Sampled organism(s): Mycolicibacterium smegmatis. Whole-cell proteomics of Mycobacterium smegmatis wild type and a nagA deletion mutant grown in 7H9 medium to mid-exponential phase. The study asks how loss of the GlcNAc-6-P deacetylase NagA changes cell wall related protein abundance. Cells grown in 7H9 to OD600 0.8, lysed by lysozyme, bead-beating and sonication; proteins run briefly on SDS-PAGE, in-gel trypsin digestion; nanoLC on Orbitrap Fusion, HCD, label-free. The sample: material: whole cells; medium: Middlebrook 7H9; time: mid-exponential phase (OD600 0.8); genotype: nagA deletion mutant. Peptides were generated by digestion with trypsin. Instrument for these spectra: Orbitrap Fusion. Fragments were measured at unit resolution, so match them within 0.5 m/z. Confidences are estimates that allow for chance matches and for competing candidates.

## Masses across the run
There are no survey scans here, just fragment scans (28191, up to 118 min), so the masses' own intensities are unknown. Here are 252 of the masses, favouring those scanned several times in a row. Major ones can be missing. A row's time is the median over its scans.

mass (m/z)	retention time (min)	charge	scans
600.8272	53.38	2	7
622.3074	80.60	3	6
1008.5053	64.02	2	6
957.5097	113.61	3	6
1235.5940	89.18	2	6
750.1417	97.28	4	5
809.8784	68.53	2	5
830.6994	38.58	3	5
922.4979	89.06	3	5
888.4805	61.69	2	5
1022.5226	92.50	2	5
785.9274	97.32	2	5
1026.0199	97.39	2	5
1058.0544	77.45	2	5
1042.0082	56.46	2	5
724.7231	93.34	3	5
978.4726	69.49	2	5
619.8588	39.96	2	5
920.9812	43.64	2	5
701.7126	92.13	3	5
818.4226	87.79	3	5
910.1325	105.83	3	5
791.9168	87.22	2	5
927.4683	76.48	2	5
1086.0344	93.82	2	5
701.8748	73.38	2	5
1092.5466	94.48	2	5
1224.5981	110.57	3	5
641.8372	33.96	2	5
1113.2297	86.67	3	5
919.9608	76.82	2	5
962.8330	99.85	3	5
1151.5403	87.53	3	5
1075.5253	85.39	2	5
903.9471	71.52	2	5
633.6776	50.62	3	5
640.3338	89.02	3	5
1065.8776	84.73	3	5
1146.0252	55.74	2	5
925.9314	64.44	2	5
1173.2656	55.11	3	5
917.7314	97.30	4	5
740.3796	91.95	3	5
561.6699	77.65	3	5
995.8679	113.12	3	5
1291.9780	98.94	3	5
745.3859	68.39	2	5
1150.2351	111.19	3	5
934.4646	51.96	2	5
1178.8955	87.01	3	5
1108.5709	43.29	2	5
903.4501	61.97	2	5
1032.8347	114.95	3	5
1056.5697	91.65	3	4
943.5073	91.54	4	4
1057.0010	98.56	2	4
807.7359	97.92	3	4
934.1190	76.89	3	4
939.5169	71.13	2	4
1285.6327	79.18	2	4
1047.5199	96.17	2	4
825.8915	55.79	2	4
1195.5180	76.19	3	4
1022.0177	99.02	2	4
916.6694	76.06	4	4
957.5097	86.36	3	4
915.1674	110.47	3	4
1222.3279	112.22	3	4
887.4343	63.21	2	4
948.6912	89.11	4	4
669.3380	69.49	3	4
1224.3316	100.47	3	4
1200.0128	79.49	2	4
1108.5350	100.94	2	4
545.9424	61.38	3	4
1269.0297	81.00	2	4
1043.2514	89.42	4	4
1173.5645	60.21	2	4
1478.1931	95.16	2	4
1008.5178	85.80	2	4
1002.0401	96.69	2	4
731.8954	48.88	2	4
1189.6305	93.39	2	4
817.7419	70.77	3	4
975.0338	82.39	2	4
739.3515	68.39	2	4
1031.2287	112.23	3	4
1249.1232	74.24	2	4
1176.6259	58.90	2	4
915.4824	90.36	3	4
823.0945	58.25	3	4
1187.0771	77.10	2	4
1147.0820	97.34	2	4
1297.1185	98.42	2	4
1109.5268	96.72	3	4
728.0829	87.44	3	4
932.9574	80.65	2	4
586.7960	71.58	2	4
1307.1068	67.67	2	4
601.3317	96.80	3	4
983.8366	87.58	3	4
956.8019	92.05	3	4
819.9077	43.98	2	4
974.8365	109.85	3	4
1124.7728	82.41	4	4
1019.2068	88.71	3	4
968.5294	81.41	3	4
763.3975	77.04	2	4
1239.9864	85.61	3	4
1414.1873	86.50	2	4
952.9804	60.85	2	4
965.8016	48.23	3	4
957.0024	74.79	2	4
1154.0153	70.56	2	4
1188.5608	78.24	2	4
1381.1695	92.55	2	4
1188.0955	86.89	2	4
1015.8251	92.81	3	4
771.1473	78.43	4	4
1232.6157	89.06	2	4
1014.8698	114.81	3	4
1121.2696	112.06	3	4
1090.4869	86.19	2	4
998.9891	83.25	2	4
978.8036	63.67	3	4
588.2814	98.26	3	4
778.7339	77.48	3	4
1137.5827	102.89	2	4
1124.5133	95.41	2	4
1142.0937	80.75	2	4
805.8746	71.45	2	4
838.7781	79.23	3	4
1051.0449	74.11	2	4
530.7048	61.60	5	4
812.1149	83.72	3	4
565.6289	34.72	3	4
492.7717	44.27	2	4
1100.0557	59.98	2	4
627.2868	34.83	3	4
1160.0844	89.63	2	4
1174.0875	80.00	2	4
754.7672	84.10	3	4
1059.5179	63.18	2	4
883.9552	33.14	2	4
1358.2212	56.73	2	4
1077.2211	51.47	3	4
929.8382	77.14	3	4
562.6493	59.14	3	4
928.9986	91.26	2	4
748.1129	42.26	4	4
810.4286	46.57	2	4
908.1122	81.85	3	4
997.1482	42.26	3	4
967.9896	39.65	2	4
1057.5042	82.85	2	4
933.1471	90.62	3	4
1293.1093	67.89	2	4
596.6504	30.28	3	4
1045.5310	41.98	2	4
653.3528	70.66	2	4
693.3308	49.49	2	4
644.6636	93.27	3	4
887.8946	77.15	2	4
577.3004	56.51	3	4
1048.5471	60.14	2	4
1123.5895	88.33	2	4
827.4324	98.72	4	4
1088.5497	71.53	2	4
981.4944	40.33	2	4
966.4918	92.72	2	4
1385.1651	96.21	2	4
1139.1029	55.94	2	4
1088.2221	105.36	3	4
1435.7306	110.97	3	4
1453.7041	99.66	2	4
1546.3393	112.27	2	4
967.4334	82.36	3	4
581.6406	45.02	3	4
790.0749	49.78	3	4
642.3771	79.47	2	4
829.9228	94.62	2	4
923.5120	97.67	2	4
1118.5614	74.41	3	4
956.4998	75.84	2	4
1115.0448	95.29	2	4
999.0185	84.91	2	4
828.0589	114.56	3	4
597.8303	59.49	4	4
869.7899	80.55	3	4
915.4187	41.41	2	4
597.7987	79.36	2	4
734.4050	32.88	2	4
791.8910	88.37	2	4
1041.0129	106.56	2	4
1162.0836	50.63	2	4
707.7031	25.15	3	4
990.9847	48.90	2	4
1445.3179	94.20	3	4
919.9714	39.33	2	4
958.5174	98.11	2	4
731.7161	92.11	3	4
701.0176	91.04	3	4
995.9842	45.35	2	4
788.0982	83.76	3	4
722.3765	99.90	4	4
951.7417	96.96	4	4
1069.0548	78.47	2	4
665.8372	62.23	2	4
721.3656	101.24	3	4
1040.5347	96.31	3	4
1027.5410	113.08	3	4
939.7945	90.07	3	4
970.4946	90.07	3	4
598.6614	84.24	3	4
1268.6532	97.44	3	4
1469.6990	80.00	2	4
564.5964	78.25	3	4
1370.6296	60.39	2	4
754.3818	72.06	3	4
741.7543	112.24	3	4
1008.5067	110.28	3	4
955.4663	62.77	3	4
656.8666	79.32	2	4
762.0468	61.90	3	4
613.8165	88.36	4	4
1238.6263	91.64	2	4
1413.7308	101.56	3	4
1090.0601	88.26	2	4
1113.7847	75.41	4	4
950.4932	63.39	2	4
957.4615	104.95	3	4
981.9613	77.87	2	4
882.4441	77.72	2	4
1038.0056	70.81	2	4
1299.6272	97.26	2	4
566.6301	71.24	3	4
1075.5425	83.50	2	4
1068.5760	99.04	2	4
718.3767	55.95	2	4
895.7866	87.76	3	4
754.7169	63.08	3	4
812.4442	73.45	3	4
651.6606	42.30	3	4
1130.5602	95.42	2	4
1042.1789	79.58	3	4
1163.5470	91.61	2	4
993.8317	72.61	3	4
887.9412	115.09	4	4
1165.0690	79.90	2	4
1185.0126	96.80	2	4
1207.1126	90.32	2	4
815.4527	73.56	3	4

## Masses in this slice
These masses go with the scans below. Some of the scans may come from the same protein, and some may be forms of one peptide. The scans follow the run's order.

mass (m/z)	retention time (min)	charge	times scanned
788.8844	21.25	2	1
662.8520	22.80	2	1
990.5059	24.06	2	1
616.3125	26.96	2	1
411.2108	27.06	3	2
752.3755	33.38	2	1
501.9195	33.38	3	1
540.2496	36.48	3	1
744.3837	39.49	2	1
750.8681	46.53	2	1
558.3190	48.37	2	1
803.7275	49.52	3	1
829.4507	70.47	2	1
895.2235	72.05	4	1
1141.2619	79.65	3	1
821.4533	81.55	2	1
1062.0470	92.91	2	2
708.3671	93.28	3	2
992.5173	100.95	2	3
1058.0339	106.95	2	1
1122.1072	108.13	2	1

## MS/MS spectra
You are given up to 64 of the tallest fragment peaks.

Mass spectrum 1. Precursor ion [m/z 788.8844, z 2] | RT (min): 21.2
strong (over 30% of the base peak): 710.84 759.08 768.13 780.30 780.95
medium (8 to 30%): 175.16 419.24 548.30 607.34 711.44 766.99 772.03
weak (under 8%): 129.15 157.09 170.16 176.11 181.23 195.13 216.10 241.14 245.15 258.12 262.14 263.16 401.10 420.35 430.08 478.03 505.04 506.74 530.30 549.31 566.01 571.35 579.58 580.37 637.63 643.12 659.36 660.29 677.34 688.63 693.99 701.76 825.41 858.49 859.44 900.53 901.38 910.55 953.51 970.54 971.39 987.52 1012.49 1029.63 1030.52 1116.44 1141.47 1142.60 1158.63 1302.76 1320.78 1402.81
Candidate sequences: {"TRGYEHREEPFR": "high, 99%"}
Source protein: Orotate phosphoribosyltransferase (pyrE, I7GB03)
Peak assignments:
m/z 175.16: y1
m/z 419.24: y3
m/z 548.30: y4
m/z 677.34: y5
m/z 970.54: y7
m/z 258.12: b2
m/z 607.34: b5
m/z 900.53: b7
m/z 1029.63: b8
m/z 1158.63: b9
m/z 157.09: y1-H2O
m/z 530.30: y4-H2O
m/z 659.36: y5-H2O
m/z 953.51: y7-NH3
m/z 241.14: b2-NH3
m/z 1012.49: b8-NH3
m/z 1141.47: b9-NH3
m/z 780.30: parent-H2O²⁺
m/z 420.35: y3 M+1
m/z 549.31: y4 M+1
m/z 901.38: b7 M+1
m/z 971.39: y7 M+1
m/z 1142.60: b9-NH3 M+1

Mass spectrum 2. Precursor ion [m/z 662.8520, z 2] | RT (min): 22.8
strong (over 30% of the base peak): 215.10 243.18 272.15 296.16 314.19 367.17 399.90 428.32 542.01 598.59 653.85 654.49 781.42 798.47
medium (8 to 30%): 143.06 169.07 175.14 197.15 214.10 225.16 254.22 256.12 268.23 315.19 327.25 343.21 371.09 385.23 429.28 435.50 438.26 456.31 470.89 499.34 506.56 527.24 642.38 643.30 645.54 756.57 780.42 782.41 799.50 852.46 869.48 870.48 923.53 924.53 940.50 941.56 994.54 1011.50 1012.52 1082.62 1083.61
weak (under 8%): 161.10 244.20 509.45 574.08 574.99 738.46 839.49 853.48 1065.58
Candidate sequences: {"ELAAAAPASDRPR": "high, 99%"}
Source protein: Small ribosomal subunit protein uS3 (rpsC, A0QSD7)
Peak assignments:
m/z 175.14: y1
m/z 272.15: y2
m/z 428.32: y3
m/z 798.47: y7
m/z 399.90: y7²⁺
m/z 869.48: y8
m/z 435.50: y8²⁺
m/z 940.50: y9
m/z 470.89: y9²⁺
m/z 1011.50: y10
m/z 506.56: y10²⁺
m/z 1082.62: y11
m/z 542.01: y11²⁺
m/z 598.59: y12²⁺
m/z 243.18: b2
m/z 314.19: b3
m/z 385.23: b4
m/z 456.31: b5
m/z 527.24: b6
m/z 254.22: y2-H2O
m/z 780.42: y7-H2O
m/z 781.42: y7-NH3
m/z 852.46: y8-NH3
m/z 923.53: y9-NH3
m/z 994.54: y10-NH3
m/z 1065.58: y11-NH3
m/z 225.16: b2-H2O
m/z 296.16: b3-H2O
m/z 367.17: b4-H2O
m/z 438.26: b5-H2O
m/z 509.45: b6-H2O
m/z 215.10: a2
m/z 499.34: a6
m/z 653.85: parent-H2O²⁺
m/z 429.28: y3 M+1
m/z 799.50: y7 M+1
m/z 853.48: y8-NH3 M+1
m/z 870.48: y8 M+1
m/z 924.53: y9-NH3 M+1
m/z 941.56: y9 M+1
m/z 1012.52: y10 M+1
m/z 1083.61: y11 M+1

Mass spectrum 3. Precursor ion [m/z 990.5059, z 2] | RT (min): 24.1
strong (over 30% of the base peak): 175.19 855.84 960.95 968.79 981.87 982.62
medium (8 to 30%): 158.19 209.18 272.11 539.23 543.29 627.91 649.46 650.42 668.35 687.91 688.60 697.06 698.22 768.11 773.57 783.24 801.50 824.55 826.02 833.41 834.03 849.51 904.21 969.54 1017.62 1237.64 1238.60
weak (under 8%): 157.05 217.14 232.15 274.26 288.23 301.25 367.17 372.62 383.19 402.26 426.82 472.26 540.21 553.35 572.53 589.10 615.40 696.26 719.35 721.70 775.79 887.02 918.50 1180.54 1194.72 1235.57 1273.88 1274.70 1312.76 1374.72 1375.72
Candidate sequences: {"VSETTAHGYPIREHINR": "high, 99%"}
Source protein: Type 1 encapsulin shell protein (MSMEG_5830, A0R4H0)
Peak assignments:
m/z 175.19: y1
m/z 402.26: y3
m/z 539.23: y4
m/z 668.35: y5
m/z 824.55: y6
m/z 627.91: y10²⁺
m/z 833.41: y14²⁺
m/z 589.10: b6
m/z 783.24: b8
m/z 1312.76: b12
m/z 157.05: y1-H2O
m/z 158.19: y1-NH3
m/z 272.11: y2-NH3
m/z 1017.62: y8-NH3
m/z 1180.54: y9-NH3
m/z 1237.64: y10-NH3
m/z 1374.72: y11-NH3
m/z 773.57: y13-H2O²⁺
m/z 288.23: a3
m/z 918.50: a9
m/z 981.87: parent-H2O²⁺
m/z 540.21: y4 M+1
m/z 1238.60: y10-NH3 M+1

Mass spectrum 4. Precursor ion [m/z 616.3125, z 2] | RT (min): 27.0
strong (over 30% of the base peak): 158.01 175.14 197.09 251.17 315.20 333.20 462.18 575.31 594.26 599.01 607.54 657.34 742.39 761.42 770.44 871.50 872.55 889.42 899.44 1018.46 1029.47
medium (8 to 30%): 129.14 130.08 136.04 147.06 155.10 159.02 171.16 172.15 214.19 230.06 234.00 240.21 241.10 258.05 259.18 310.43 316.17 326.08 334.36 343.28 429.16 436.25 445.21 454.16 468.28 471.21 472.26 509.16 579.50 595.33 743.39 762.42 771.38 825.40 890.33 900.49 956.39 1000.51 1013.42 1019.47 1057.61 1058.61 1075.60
Candidate sequences: {"GREQWIEGTR": "high, 99%"}
Source protein: Orotate phosphoribosyltransferase (pyrE, I7GB03)
Peak assignments:
m/z 175.14: y1
m/z 333.20: y3
m/z 462.18: y4
m/z 575.31: y5
m/z 761.42: y6
m/z 889.42: y7
m/z 1018.46: y8
m/z 214.19: b2
m/z 343.28: b3
m/z 471.21: b4
m/z 657.34: b5
m/z 770.44: b6
m/z 899.44: b7
m/z 956.39: b8
m/z 1057.61: b9
m/z 259.18: y2-NH3
m/z 1000.51: y8-H2O
m/z 197.09: b2-NH3
m/z 326.08: b3-NH3
m/z 454.16: b4-NH3
m/z 315.20: a3
m/z 445.21: y4-NH3 or y7²⁺
m/z 607.54: parent-H2O²⁺
m/z 762.42: y6 M+1
m/z 771.38: b6 M+1
m/z 890.33: y7 M+1
m/z 900.49: b7 M+1
m/z 1019.47: y8 M+1
m/z 1058.61: b9 M+1

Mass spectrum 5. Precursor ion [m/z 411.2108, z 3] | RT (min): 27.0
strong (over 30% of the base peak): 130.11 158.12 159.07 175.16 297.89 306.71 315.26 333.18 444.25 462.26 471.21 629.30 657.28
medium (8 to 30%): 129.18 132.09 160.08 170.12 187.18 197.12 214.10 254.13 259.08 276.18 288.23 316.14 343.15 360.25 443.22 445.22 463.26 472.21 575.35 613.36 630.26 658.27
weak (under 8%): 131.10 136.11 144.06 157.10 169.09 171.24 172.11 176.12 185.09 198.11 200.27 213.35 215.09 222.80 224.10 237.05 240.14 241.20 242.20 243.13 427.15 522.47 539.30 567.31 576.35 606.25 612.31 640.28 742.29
The same neutral mass as scan 4, at another charge and at about the same time. Shared peaks include that scan's b2, b3, b4, b5, y1, y3, y4 and y5.
Candidate sequences: {"GREQWIEGTR": "high, 99%"}
Source protein: Orotate phosphoribosyltransferase (pyrE, I7GB03)
Peak assignments:
m/z 175.16: y1
m/z 276.18: y2
m/z 333.18: y3
m/z 462.26: y4
m/z 575.35: y5
m/z 288.23: y5²⁺
m/z 214.10: b2
m/z 343.15: b3
m/z 172.11: b3²⁺
m/z 471.21: b4
m/z 657.28: b5
m/z 157.10: y1-H2O
m/z 158.12: y1-NH3
m/z 259.08: y2-NH3
m/z 197.12: b2-NH3
m/z 640.28: b5-NH3
m/z 315.26: a3
m/z 443.22: a4
m/z 159.07: Imm-W
m/z 463.26: y4 M+1
m/z 472.21: b4 M+1
m/z 576.35: y5 M+1
m/z 658.27: b5 M+1

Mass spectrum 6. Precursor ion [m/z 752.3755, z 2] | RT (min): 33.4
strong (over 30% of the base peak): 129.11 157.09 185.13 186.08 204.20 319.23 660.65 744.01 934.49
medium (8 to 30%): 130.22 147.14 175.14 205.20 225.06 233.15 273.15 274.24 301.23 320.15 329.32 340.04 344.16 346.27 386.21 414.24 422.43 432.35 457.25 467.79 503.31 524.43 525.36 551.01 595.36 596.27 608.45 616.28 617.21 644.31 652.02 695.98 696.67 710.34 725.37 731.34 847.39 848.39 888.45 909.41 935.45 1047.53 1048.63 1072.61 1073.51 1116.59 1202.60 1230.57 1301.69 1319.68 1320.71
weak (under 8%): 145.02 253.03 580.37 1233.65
Candidate sequences: {"LASGQLSHDYIDGK": "high, 99%"}
Source protein: Orotate phosphoribosyltransferase (pyrE, I7GB03)
Peak assignments:
m/z 147.14: y1
m/z 204.20: y2
m/z 319.23: y3
m/z 432.35: y4
m/z 595.36: y5
m/z 710.34: y6
m/z 847.39: y7
m/z 934.49: y8
m/z 467.79: y8²⁺
m/z 1047.53: y9
m/z 524.43: y9²⁺
m/z 1319.68: y12
m/z 660.65: y12²⁺
m/z 695.98: y13²⁺
m/z 185.13: b2
m/z 329.32: b4
m/z 457.25: b5
m/z 909.41: b9
m/z 1072.61: b10
m/z 129.11: y1-H2O
m/z 414.24: y4-H2O
m/z 1301.69: y12-H2O
m/z 157.09: a2
m/z 301.23: a4 or y3-H2O
m/z 596.27: y5 M+1
m/z 848.39: y7 M+1
m/z 935.45: y8 M+1
m/z 1048.63: y9 M+1
m/z 1073.51: b10 M+1
m/z 1320.71: y12 M+1

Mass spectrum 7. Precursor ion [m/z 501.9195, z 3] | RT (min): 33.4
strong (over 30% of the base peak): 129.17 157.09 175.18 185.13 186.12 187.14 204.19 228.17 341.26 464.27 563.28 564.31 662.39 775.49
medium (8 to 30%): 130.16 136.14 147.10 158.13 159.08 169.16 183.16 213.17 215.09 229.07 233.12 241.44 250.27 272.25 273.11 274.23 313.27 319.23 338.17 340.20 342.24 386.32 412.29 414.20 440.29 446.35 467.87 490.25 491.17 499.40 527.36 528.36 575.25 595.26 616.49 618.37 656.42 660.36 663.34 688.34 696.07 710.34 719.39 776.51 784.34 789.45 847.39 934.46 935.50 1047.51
Same neutral mass as scan 6, at another charge and at about the same time. Shared peaks include scan 6's y5, y6, y7, y8, y8²⁺, y9, y12²⁺ and y13²⁺.
Candidate sequences: {"LASGQLSHDYIDGK": "high, 99%"}
Source protein: Orotate phosphoribosyltransferase (pyrE, I7GB03)
Peak assignments:
m/z 147.10: y1
m/z 204.19: y2
m/z 319.23: y3
m/z 595.26: y5
m/z 710.34: y6
m/z 847.39: y7
m/z 934.46: y8
m/z 467.87: y8²⁺
m/z 1047.51: y9
m/z 660.36: y12²⁺
m/z 696.07: y13²⁺
m/z 464.27: y13³⁺
m/z 185.13: b2
m/z 272.25: b3
m/z 129.17: y1-H2O
m/z 187.14: y2-NH3
m/z 440.29: b5-NH3
m/z 446.35: b9-H2O²⁺
m/z 157.09: a2
m/z 136.14: Imm-Y
m/z 935.50: y8 M+1

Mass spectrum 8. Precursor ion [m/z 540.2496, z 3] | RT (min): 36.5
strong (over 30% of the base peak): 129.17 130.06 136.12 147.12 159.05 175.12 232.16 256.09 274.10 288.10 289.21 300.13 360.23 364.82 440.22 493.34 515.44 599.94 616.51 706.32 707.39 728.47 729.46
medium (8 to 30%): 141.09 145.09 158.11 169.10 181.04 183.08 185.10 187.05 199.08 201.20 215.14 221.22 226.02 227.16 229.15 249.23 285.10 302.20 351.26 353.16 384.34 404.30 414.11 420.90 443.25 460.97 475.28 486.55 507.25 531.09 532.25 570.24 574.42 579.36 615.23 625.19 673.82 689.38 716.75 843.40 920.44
Candidate sequences: {"GSQDSDWDPVKDAAK": "high, 99%"}
Source protein: Type 1 encapsulin shell protein (MSMEG_5830, A0R4H0)
Peak assignments:
m/z 147.12: y1
m/z 289.21: y3
m/z 404.30: y4
m/z 532.25: y5
m/z 728.47: y7
m/z 364.82: y7²⁺
m/z 843.40: y8
m/z 515.44: y9²⁺
m/z 616.51: y11²⁺
m/z 673.82: y12²⁺
m/z 145.09: b2
m/z 475.28: b5
m/z 129.17: y1-H2O
m/z 201.20: y2-NH3
m/z 159.05: Imm-W
m/z 729.46: y7 M+1

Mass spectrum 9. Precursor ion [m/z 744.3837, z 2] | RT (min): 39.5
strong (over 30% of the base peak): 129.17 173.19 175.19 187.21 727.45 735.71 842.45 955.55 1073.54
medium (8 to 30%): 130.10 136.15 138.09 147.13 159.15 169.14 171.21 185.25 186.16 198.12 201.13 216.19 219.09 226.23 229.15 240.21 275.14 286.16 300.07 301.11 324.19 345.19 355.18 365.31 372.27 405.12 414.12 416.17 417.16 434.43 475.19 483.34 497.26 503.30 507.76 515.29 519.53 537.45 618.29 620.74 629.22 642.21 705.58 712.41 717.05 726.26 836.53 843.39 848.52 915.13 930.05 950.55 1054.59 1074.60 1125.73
Candidate sequences: {"QSFAVIDATTAHAR": "high, 99%"}
Source protein: Probable hercynylcysteine sulfoxide lyase (egtE, A0R5M7)
Peak assignments:
m/z 175.19: y1
m/z 727.45: y7
m/z 842.45: y8
m/z 955.55: y9
m/z 1054.59: y10
m/z 1125.73: y11
m/z 216.19: b2
m/z 434.43: b4
m/z 229.15: y2-NH3
m/z 365.31: y3-H2O
m/z 198.12: b2-H2O
m/z 345.19: b3-H2O
m/z 416.17: b4-H2O
m/z 417.16: b4-NH3
m/z 515.29: b5-H2O
m/z 735.71: parent-H2O²⁺
m/z 843.39: y8 M+1

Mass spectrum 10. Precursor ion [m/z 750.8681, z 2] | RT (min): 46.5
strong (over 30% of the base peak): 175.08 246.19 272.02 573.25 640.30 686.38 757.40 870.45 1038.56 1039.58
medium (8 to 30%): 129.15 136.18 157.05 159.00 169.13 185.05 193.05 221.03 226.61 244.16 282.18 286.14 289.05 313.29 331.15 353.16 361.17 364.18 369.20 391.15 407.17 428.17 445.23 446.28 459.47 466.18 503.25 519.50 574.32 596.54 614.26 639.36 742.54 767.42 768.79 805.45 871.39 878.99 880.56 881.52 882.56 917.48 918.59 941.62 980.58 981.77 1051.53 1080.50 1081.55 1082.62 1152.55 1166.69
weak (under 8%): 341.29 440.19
Candidate sequences: {"SSSSNPALALPDDAR": "high, 99%"}
Source protein: Type 1 encapsulin shell protein (MSMEG_5830, A0R4H0)
Peak assignments:
m/z 246.19: y2
m/z 361.17: y3
m/z 573.25: y5
m/z 686.38: y6
m/z 757.40: y7
m/z 870.45: y8
m/z 941.62: y9
m/z 1038.56: y10
m/z 1152.55: y11
m/z 157.05: b2-H2O
m/z 244.16: b3-H2O
m/z 331.15: b4-H2O
m/z 445.23: b5-H2O
m/z 614.26: b7-NH3
m/z 175.08: y1 or b2
m/z 574.32: y5 M+1
m/z 871.39: y8 M+1
m/z 1039.58: y10 M+1

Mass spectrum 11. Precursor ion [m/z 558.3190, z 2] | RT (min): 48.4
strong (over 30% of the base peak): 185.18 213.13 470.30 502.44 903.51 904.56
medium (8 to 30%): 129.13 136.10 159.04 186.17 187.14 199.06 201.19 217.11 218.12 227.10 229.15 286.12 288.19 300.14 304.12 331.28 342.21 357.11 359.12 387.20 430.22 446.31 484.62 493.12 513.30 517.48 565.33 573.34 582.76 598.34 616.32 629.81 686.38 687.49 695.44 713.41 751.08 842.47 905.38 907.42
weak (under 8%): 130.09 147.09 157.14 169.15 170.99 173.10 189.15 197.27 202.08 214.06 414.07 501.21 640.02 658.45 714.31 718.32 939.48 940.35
Candidate sequences: {"IVSEAVADLAK": "high, 99%"}
Source protein: Orotate phosphoribosyltransferase (pyrE, I7GB03)
Peak assignments:
m/z 147.09: y1
m/z 331.28: y3
m/z 446.31: y4
m/z 517.48: y5
m/z 616.32: y6
m/z 903.51: y9
m/z 213.13: b2
m/z 300.14: b3
m/z 129.13: y1-H2O
m/z 201.19: y2-NH3
m/z 598.34: y6-H2O
m/z 185.18: a2
m/z 904.56: y9 M+1

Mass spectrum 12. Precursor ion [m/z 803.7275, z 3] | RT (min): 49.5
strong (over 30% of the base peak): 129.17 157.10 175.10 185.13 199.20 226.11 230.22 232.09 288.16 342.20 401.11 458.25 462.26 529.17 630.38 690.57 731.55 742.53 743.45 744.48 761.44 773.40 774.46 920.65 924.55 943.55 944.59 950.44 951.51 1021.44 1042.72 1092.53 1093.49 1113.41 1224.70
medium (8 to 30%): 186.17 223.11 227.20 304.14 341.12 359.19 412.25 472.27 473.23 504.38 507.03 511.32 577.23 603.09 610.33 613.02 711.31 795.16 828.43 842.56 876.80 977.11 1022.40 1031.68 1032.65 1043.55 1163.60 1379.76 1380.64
Compared with scan 7, the neutral mass is about 905.42 Da heavier. Shared peaks include that scan's b2. Shifted by that mass, divided by the ion's charge: scan 7's y3 to 1224.70 (y11 here), y8²⁺ to 920.65 (y16²⁺ here), y12²⁺ to 1113.41 (y20²⁺ here).
Candidate sequences: {"LASGQLSHDYIDGKYAIDTGER": "high, 99%"}
Source protein: Orotate phosphoribosyltransferase (pyrE, I7GB03)
Peak assignments:
m/z 175.10: y1
m/z 304.14: y2
m/z 462.26: y4
m/z 577.23: y5
m/z 690.57: y6
m/z 761.44: y7
m/z 924.55: y8
m/z 1224.70: y11
m/z 613.02: y11²⁺
m/z 876.80: y15²⁺
m/z 920.65: y16²⁺
m/z 977.11: y17²⁺
m/z 1113.41: y20²⁺
m/z 185.13: b2
m/z 743.45: b14²⁺
m/z 157.10: a2 or y1-H2O

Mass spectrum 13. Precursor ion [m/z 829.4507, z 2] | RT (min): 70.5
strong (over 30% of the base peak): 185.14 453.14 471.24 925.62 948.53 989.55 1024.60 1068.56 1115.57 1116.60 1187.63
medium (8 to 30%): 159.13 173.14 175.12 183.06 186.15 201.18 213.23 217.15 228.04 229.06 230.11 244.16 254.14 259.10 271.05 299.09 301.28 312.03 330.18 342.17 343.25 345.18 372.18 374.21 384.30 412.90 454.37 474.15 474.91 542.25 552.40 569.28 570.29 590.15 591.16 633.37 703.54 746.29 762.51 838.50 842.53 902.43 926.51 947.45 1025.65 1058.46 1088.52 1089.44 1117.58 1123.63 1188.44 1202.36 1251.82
Candidate sequences: {"VTAAGAVVSGVIPM(+15.99)VDR": "high, 99%"}
Source protein: Orotate phosphoribosyltransferase (pyrE, I7GB03)
Peak assignments:
m/z 175.12: y1
m/z 633.37: y5
m/z 746.29: y6
m/z 902.43: y8
m/z 989.55: y9
m/z 1088.52: y10
m/z 1187.63: y11
m/z 201.18: b2
m/z 343.25: b4
m/z 471.24: b6
m/z 570.29: b7
m/z 183.06: b2-H2O
m/z 254.14: b3-H2O
m/z 552.40: b7-H2O
m/z 173.14: a2
m/z 244.16: a3
m/z 542.25: a7
m/z 372.18: y3-NH3 or a5
m/z 1188.44: y11 M+1

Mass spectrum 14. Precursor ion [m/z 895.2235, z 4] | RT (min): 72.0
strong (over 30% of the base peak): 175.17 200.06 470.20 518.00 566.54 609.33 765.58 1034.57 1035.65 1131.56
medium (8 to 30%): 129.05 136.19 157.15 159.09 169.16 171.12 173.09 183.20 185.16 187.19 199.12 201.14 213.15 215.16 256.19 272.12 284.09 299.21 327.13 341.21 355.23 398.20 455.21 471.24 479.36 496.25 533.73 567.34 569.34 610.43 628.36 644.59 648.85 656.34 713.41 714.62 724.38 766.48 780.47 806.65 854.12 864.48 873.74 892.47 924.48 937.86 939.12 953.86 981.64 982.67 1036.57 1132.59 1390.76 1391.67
Candidate sequences: {"RVVDVSGPNGPTTASVSTGHLLDVSPPGDGVIAHLR": "fairly high, 90%"}
Source protein: Type 1 encapsulin shell protein (MSMEG_5830, A0R4H0)
Peak assignments:
m/z 175.17: y1
m/z 213.15: y3²⁺
m/z 496.25: y4
m/z 609.33: y5
m/z 765.58: y7
m/z 1034.57: y10
m/z 518.00: y10²⁺
m/z 1131.56: y11
m/z 566.54: y11²⁺
m/z 256.19: b2
m/z 355.23: b3
m/z 470.20: b4
m/z 569.34: b5
m/z 656.34: b6
m/z 713.41: b7
m/z 924.48: b9
m/z 981.64: b10
m/z 157.15: y1-H2O
m/z 628.36: a6
m/z 129.05: a1 or b2²⁺
m/z 610.43: y5 M+1
m/z 1132.59: y11 M+1

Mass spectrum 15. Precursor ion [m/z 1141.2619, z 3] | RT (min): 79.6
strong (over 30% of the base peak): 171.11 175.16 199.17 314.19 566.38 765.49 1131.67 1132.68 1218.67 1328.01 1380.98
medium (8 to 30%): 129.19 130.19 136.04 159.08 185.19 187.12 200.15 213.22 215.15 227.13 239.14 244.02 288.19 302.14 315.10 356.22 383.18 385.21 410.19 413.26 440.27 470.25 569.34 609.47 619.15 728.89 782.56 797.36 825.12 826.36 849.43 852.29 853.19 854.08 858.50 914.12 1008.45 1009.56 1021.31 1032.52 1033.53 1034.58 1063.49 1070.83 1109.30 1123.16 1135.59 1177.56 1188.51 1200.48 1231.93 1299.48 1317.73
Relative to scan 14, the neutral mass is about 156.10 Da lighter. Shared peaks include that scan's y1, y3²⁺, y5, y7, y10, y11 and y11²⁺. Moved by the same mass: that scan's b3 to 199.17 (b2 here), b4 to 314.19 (b3 here), b5 to 413.26 (b4 here).
Candidate sequences: {"VVDVSGPNGPTTASVSTGHLLDVSPPGDGVIAHLR": "high, 99%"}
Source protein: Type 1 encapsulin shell protein (MSMEG_5830, A0R4H0)
Peak assignments:
m/z 175.16: y1
m/z 288.19: y2
m/z 213.22: y3²⁺
m/z 609.47: y5
m/z 765.49: y7
m/z 1034.58: y10
m/z 1131.67: y11
m/z 566.38: y11²⁺
m/z 1218.67: y12
m/z 1317.73: y13
m/z 1021.31: y20²⁺
m/z 1070.83: y21²⁺
m/z 1200.48: y24²⁺
m/z 1299.48: y26²⁺
m/z 1328.01: y27²⁺
m/z 199.17: b2
m/z 314.19: b3
m/z 413.26: b4
m/z 1177.56: b13-H2O
m/z 171.11: a2
m/z 1135.59: parent-H2O³⁺
m/z 1132.68: y11 M+1

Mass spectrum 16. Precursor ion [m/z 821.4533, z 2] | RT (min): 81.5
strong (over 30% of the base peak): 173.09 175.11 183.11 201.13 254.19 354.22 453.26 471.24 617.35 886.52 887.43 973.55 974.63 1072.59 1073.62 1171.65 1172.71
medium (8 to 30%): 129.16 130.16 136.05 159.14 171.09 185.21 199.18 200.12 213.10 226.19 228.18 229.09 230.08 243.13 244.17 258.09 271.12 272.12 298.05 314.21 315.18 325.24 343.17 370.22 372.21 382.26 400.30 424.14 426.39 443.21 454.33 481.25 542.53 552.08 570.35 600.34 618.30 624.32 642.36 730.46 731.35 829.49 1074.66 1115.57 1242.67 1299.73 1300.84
Relative to scan 13, the neutral mass is about 15.99 Da lighter. Recurring here: that scan's b2, b4, b6, b7 and y1. Moved by the same mass: that scan's y5 to 617.35, y6 to 730.46, y8 to 886.52, y9 to 973.55, y10 to 1072.59.
Candidate sequences: {"VTAAGAVVSGVIPMVDR": "high, 99%"}
Source protein: Orotate phosphoribosyltransferase (pyrE, I7GB03)
Peak assignments:
m/z 175.11: y1
m/z 617.35: y5
m/z 730.46: y6
m/z 829.49: y7
m/z 886.52: y8
m/z 973.55: y9
m/z 1072.59: y10
m/z 1171.65: y11
m/z 1242.67: y12
m/z 1299.73: y13
m/z 201.13: b2
m/z 272.12: b3
m/z 343.17: b4
m/z 400.30: b5
m/z 471.24: b6
m/z 570.35: b7
m/z 600.34: y5-NH3
m/z 183.11: b2-H2O
m/z 254.19: b3-H2O
m/z 325.24: b4-H2O
m/z 382.26: b5-H2O
m/z 453.26: b6-H2O
m/z 173.09: a2
m/z 244.17: a3
m/z 443.21: a6
m/z 372.21: a5 or y3-NH3
m/z 454.33: b6-H2O M+1
m/z 618.30: y5 M+1
m/z 887.43: y8 M+1
m/z 974.63: y9 M+1
m/z 1073.62: y10 M+1
m/z 1172.71: y11 M+1
m/z 1300.84: y13 M+1

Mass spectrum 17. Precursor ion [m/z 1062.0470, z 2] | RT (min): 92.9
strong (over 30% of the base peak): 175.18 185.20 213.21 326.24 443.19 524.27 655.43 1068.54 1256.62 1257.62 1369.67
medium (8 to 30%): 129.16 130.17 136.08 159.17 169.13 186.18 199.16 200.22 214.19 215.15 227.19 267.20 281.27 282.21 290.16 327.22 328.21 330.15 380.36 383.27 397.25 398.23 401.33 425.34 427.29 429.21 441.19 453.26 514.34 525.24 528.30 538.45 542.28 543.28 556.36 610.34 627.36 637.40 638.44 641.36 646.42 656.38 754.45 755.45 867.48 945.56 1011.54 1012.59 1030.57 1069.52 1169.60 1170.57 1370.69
Candidate sequences: {"VLLVDDVISTGGSTEIAYDR": "high, 99%"}
Source protein: Orotate phosphoribosyltransferase (pyrE, I7GB03)
Peak assignments:
m/z 175.18: y1
m/z 290.16: y2
m/z 453.26: y3
m/z 524.27: y4
m/z 1011.54: y9
m/z 1068.54: y10
m/z 1169.60: y11
m/z 1256.62: y12
m/z 1369.67: y13
m/z 213.21: b2
m/z 326.24: b3
m/z 425.34: b4
m/z 655.43: b6
m/z 754.45: b7
m/z 185.20: a2
m/z 627.36: a6
m/z 637.40: y5 or b6-H2O
m/z 867.48: y7 or b8
m/z 136.08: Imm-Y
m/z 525.24: y4 M+1
m/z 656.38: b6 M+1
m/z 1069.52: y10 M+1
m/z 1170.57: y11 M+1
m/z 1257.62: y12 M+1
m/z 1370.69: y13 M+1

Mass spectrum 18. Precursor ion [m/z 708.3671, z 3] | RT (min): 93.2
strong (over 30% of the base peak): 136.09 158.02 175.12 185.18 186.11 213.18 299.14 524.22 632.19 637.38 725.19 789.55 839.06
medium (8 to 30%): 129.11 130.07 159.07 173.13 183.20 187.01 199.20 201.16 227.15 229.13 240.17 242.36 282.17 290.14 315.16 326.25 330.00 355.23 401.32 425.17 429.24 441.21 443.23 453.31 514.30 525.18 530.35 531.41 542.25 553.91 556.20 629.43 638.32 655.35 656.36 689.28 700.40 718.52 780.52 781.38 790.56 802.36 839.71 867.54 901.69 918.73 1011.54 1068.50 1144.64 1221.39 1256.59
Same neutral mass as scan 17, at another charge and at about the same time. Shared peaks include scan 17's b3, b6, y1, y2, y3, y4, y9 and y10.
Candidate sequences: {"VLLVDDVISTGGSTEIAYDR": "high, 99%"}
Source protein: Orotate phosphoribosyltransferase (pyrE, I7GB03)
Peak assignments:
m/z 175.12: y1
m/z 290.14: y2
m/z 453.31: y3
m/z 227.15: y3²⁺
m/z 524.22: y4
m/z 637.38: y5
m/z 1011.54: y9
m/z 1068.50: y10
m/z 213.18: b2
m/z 326.25: b3
m/z 655.35: b6
m/z 867.54: b8
m/z 185.18: a2
m/z 1256.59: y12 or b13
m/z 136.09: Imm-Y
m/z 525.18: y4 M+1
m/z 638.32: y5 M+1

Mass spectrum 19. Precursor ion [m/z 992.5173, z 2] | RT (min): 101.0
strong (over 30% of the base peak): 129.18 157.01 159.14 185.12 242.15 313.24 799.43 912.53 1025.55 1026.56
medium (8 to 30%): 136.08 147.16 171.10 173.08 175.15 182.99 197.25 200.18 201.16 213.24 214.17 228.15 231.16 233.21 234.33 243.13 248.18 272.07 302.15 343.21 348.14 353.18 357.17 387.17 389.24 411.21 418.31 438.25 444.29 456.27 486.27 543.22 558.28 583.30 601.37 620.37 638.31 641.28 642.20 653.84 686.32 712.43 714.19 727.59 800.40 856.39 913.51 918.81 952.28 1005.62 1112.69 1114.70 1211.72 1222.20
Candidate sequences: {"LAGVDGPYSVLLSAETYTK": "high, 99%"}
Source protein: Type 1 encapsulin shell protein (MSMEG_5830, A0R4H0)
Peak assignments:
m/z 147.16: y1
m/z 248.18: y2
m/z 411.21: y3
m/z 641.28: y5
m/z 712.43: y6
m/z 799.43: y7
m/z 912.53: y8
m/z 1025.55: y9
m/z 1211.72: y11
m/z 185.12: b2
m/z 242.15: b3
m/z 456.27: b5
m/z 129.18: y1-H2O
m/z 231.16: y2-NH3
m/z 438.25: b5-H2O
m/z 157.01: a2
m/z 214.17: a3
m/z 313.24: a4
m/z 136.08: Imm-Y
m/z 800.40: y7 M+1
m/z 913.51: y8 M+1
m/z 1026.56: y9 M+1

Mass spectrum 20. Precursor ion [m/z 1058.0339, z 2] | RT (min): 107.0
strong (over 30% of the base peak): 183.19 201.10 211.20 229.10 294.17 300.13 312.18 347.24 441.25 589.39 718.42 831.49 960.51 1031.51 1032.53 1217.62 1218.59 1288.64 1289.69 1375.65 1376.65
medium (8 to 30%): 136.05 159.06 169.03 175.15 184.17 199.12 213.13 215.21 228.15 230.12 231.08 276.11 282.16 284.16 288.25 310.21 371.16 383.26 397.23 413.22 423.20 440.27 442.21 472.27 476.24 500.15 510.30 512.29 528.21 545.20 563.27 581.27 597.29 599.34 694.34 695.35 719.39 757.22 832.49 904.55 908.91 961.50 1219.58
Candidate sequences: {"DLAPITESAWAEIELEATR": "high, 99%"}
Source protein: Type 1 encapsulin shell protein (MSMEG_5830, A0R4H0)
Peak assignments:
m/z 175.15: y1
m/z 276.11: y2
m/z 347.24: y3
m/z 476.24: y4
m/z 589.39: y5
m/z 718.42: y6
m/z 831.49: y7
m/z 960.51: y8
m/z 1031.51: y9
m/z 1217.62: y10
m/z 1288.64: y11
m/z 1375.65: y12
m/z 229.10: b2
m/z 300.13: b3
m/z 397.23: b4
m/z 510.30: b5
m/z 211.20: b2-H2O
m/z 282.16: b3-H2O
m/z 201.10: a2
m/z 159.06: Imm-W
m/z 719.39: y6 M+1
m/z 832.49: y7 M+1
m/z 961.50: y8 M+1
m/z 1032.53: y9 M+1
m/z 1218.59: y10 M+1
m/z 1289.69: y11 M+1
m/z 1376.65: y12 M+1

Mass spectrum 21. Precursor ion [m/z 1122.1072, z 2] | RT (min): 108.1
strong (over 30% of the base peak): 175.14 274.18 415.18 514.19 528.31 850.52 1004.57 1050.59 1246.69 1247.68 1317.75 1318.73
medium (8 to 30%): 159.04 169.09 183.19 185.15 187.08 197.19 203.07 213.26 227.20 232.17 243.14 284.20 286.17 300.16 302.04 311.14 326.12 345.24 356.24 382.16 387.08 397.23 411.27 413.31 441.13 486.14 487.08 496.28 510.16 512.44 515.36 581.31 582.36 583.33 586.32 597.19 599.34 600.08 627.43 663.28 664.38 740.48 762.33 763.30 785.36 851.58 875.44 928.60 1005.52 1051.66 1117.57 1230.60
Candidate sequences: {"LVDGEIIWAPAIDGAFVLSTR": "fairly high, 90%"}
Source protein: Type 1 encapsulin shell protein (MSMEG_5830, A0R4H0)
Peak assignments:
m/z 175.14: y1
m/z 850.52: y8
m/z 1246.69: y12
m/z 1317.75: y13
m/z 213.26: b2
m/z 514.19: b5
m/z 627.43: b6
m/z 740.48: b7
m/z 345.24: y3-H2O
m/z 496.28: b5-H2O
m/z 185.15: a2
m/z 300.16: a3
m/z 599.34: a6
m/z 159.04: Imm-W
m/z 851.58: y8 M+1
m/z 1247.68: y12 M+1
m/z 1318.73: y13 M+1

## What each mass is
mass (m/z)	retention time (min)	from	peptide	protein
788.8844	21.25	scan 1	TRGYEHREEPFR	pyrE
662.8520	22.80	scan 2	ELAAAAPASDRPR	rpsC
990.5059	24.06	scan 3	VSETTAHGYPIREHINR	Type 1 encapsulin shell protein (A0R4H0)
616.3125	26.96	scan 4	GREQWIEGTR	pyrE
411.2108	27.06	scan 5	GREQWIEGTR	pyrE
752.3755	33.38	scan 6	LASGQLSHDYIDGK	pyrE
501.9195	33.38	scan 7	LASGQLSHDYIDGK	pyrE
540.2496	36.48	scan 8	GSQDSDWDPVKDAAK	Type 1 encapsulin shell protein (A0R4H0)
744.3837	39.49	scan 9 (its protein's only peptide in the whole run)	QSFAVIDATTAHAR	egtE (rests on one peptide)
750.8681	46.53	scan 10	SSSSNPALALPDDAR	Type 1 encapsulin shell protein (A0R4H0)
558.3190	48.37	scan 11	IVSEAVADLAK	pyrE
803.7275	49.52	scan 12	LASGQLSHDYIDGKYAIDTGER	pyrE
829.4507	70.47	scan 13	VTAAGAVVSGVIPM(+15.99)VDR	pyrE
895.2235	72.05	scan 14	RVVDVSGPNGPTTASVSTGHLLDVSPPGDGVIAHLR	Type 1 encapsulin shell protein (A0R4H0)
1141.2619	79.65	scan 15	VVDVSGPNGPTTASVSTGHLLDVSPPGDGVIAHLR	Type 1 encapsulin shell protein (A0R4H0)
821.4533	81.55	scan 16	VTAAGAVVSGVIPMVDR	pyrE
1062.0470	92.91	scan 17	VLLVDDVISTGGSTEIAYDR	pyrE
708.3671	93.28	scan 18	VLLVDDVISTGGSTEIAYDR	pyrE
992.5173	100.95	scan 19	LAGVDGPYSVLLSAETYTK	Type 1 encapsulin shell protein (A0R4H0)
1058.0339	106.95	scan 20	DLAPITESAWAEIELEATR	Type 1 encapsulin shell protein (A0R4H0)
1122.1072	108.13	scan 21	LVDGEIIWAPAIDGAFVLSTR	Type 1 encapsulin shell protein (A0R4H0)

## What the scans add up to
- Scans 1, 4, 5, 6, 7, 11, 12, 13, 16, 17 and 18: 7 peptides of Orotate phosphoribosyltransferase (pyrE, I7GB03). These scans cover residues 20-53, 56-66, 108-117 and 124-160 of its 192 residues.
- Scans 3, 8, 10, 14, 15, 19, 20 and 21: 8 peptides of Type 1 encapsulin shell protein (MSMEG_5830, A0R4H0). These scans cover residues 7-25, 35-70, 95-109, 133-147 and 162-218 of its 265 residues.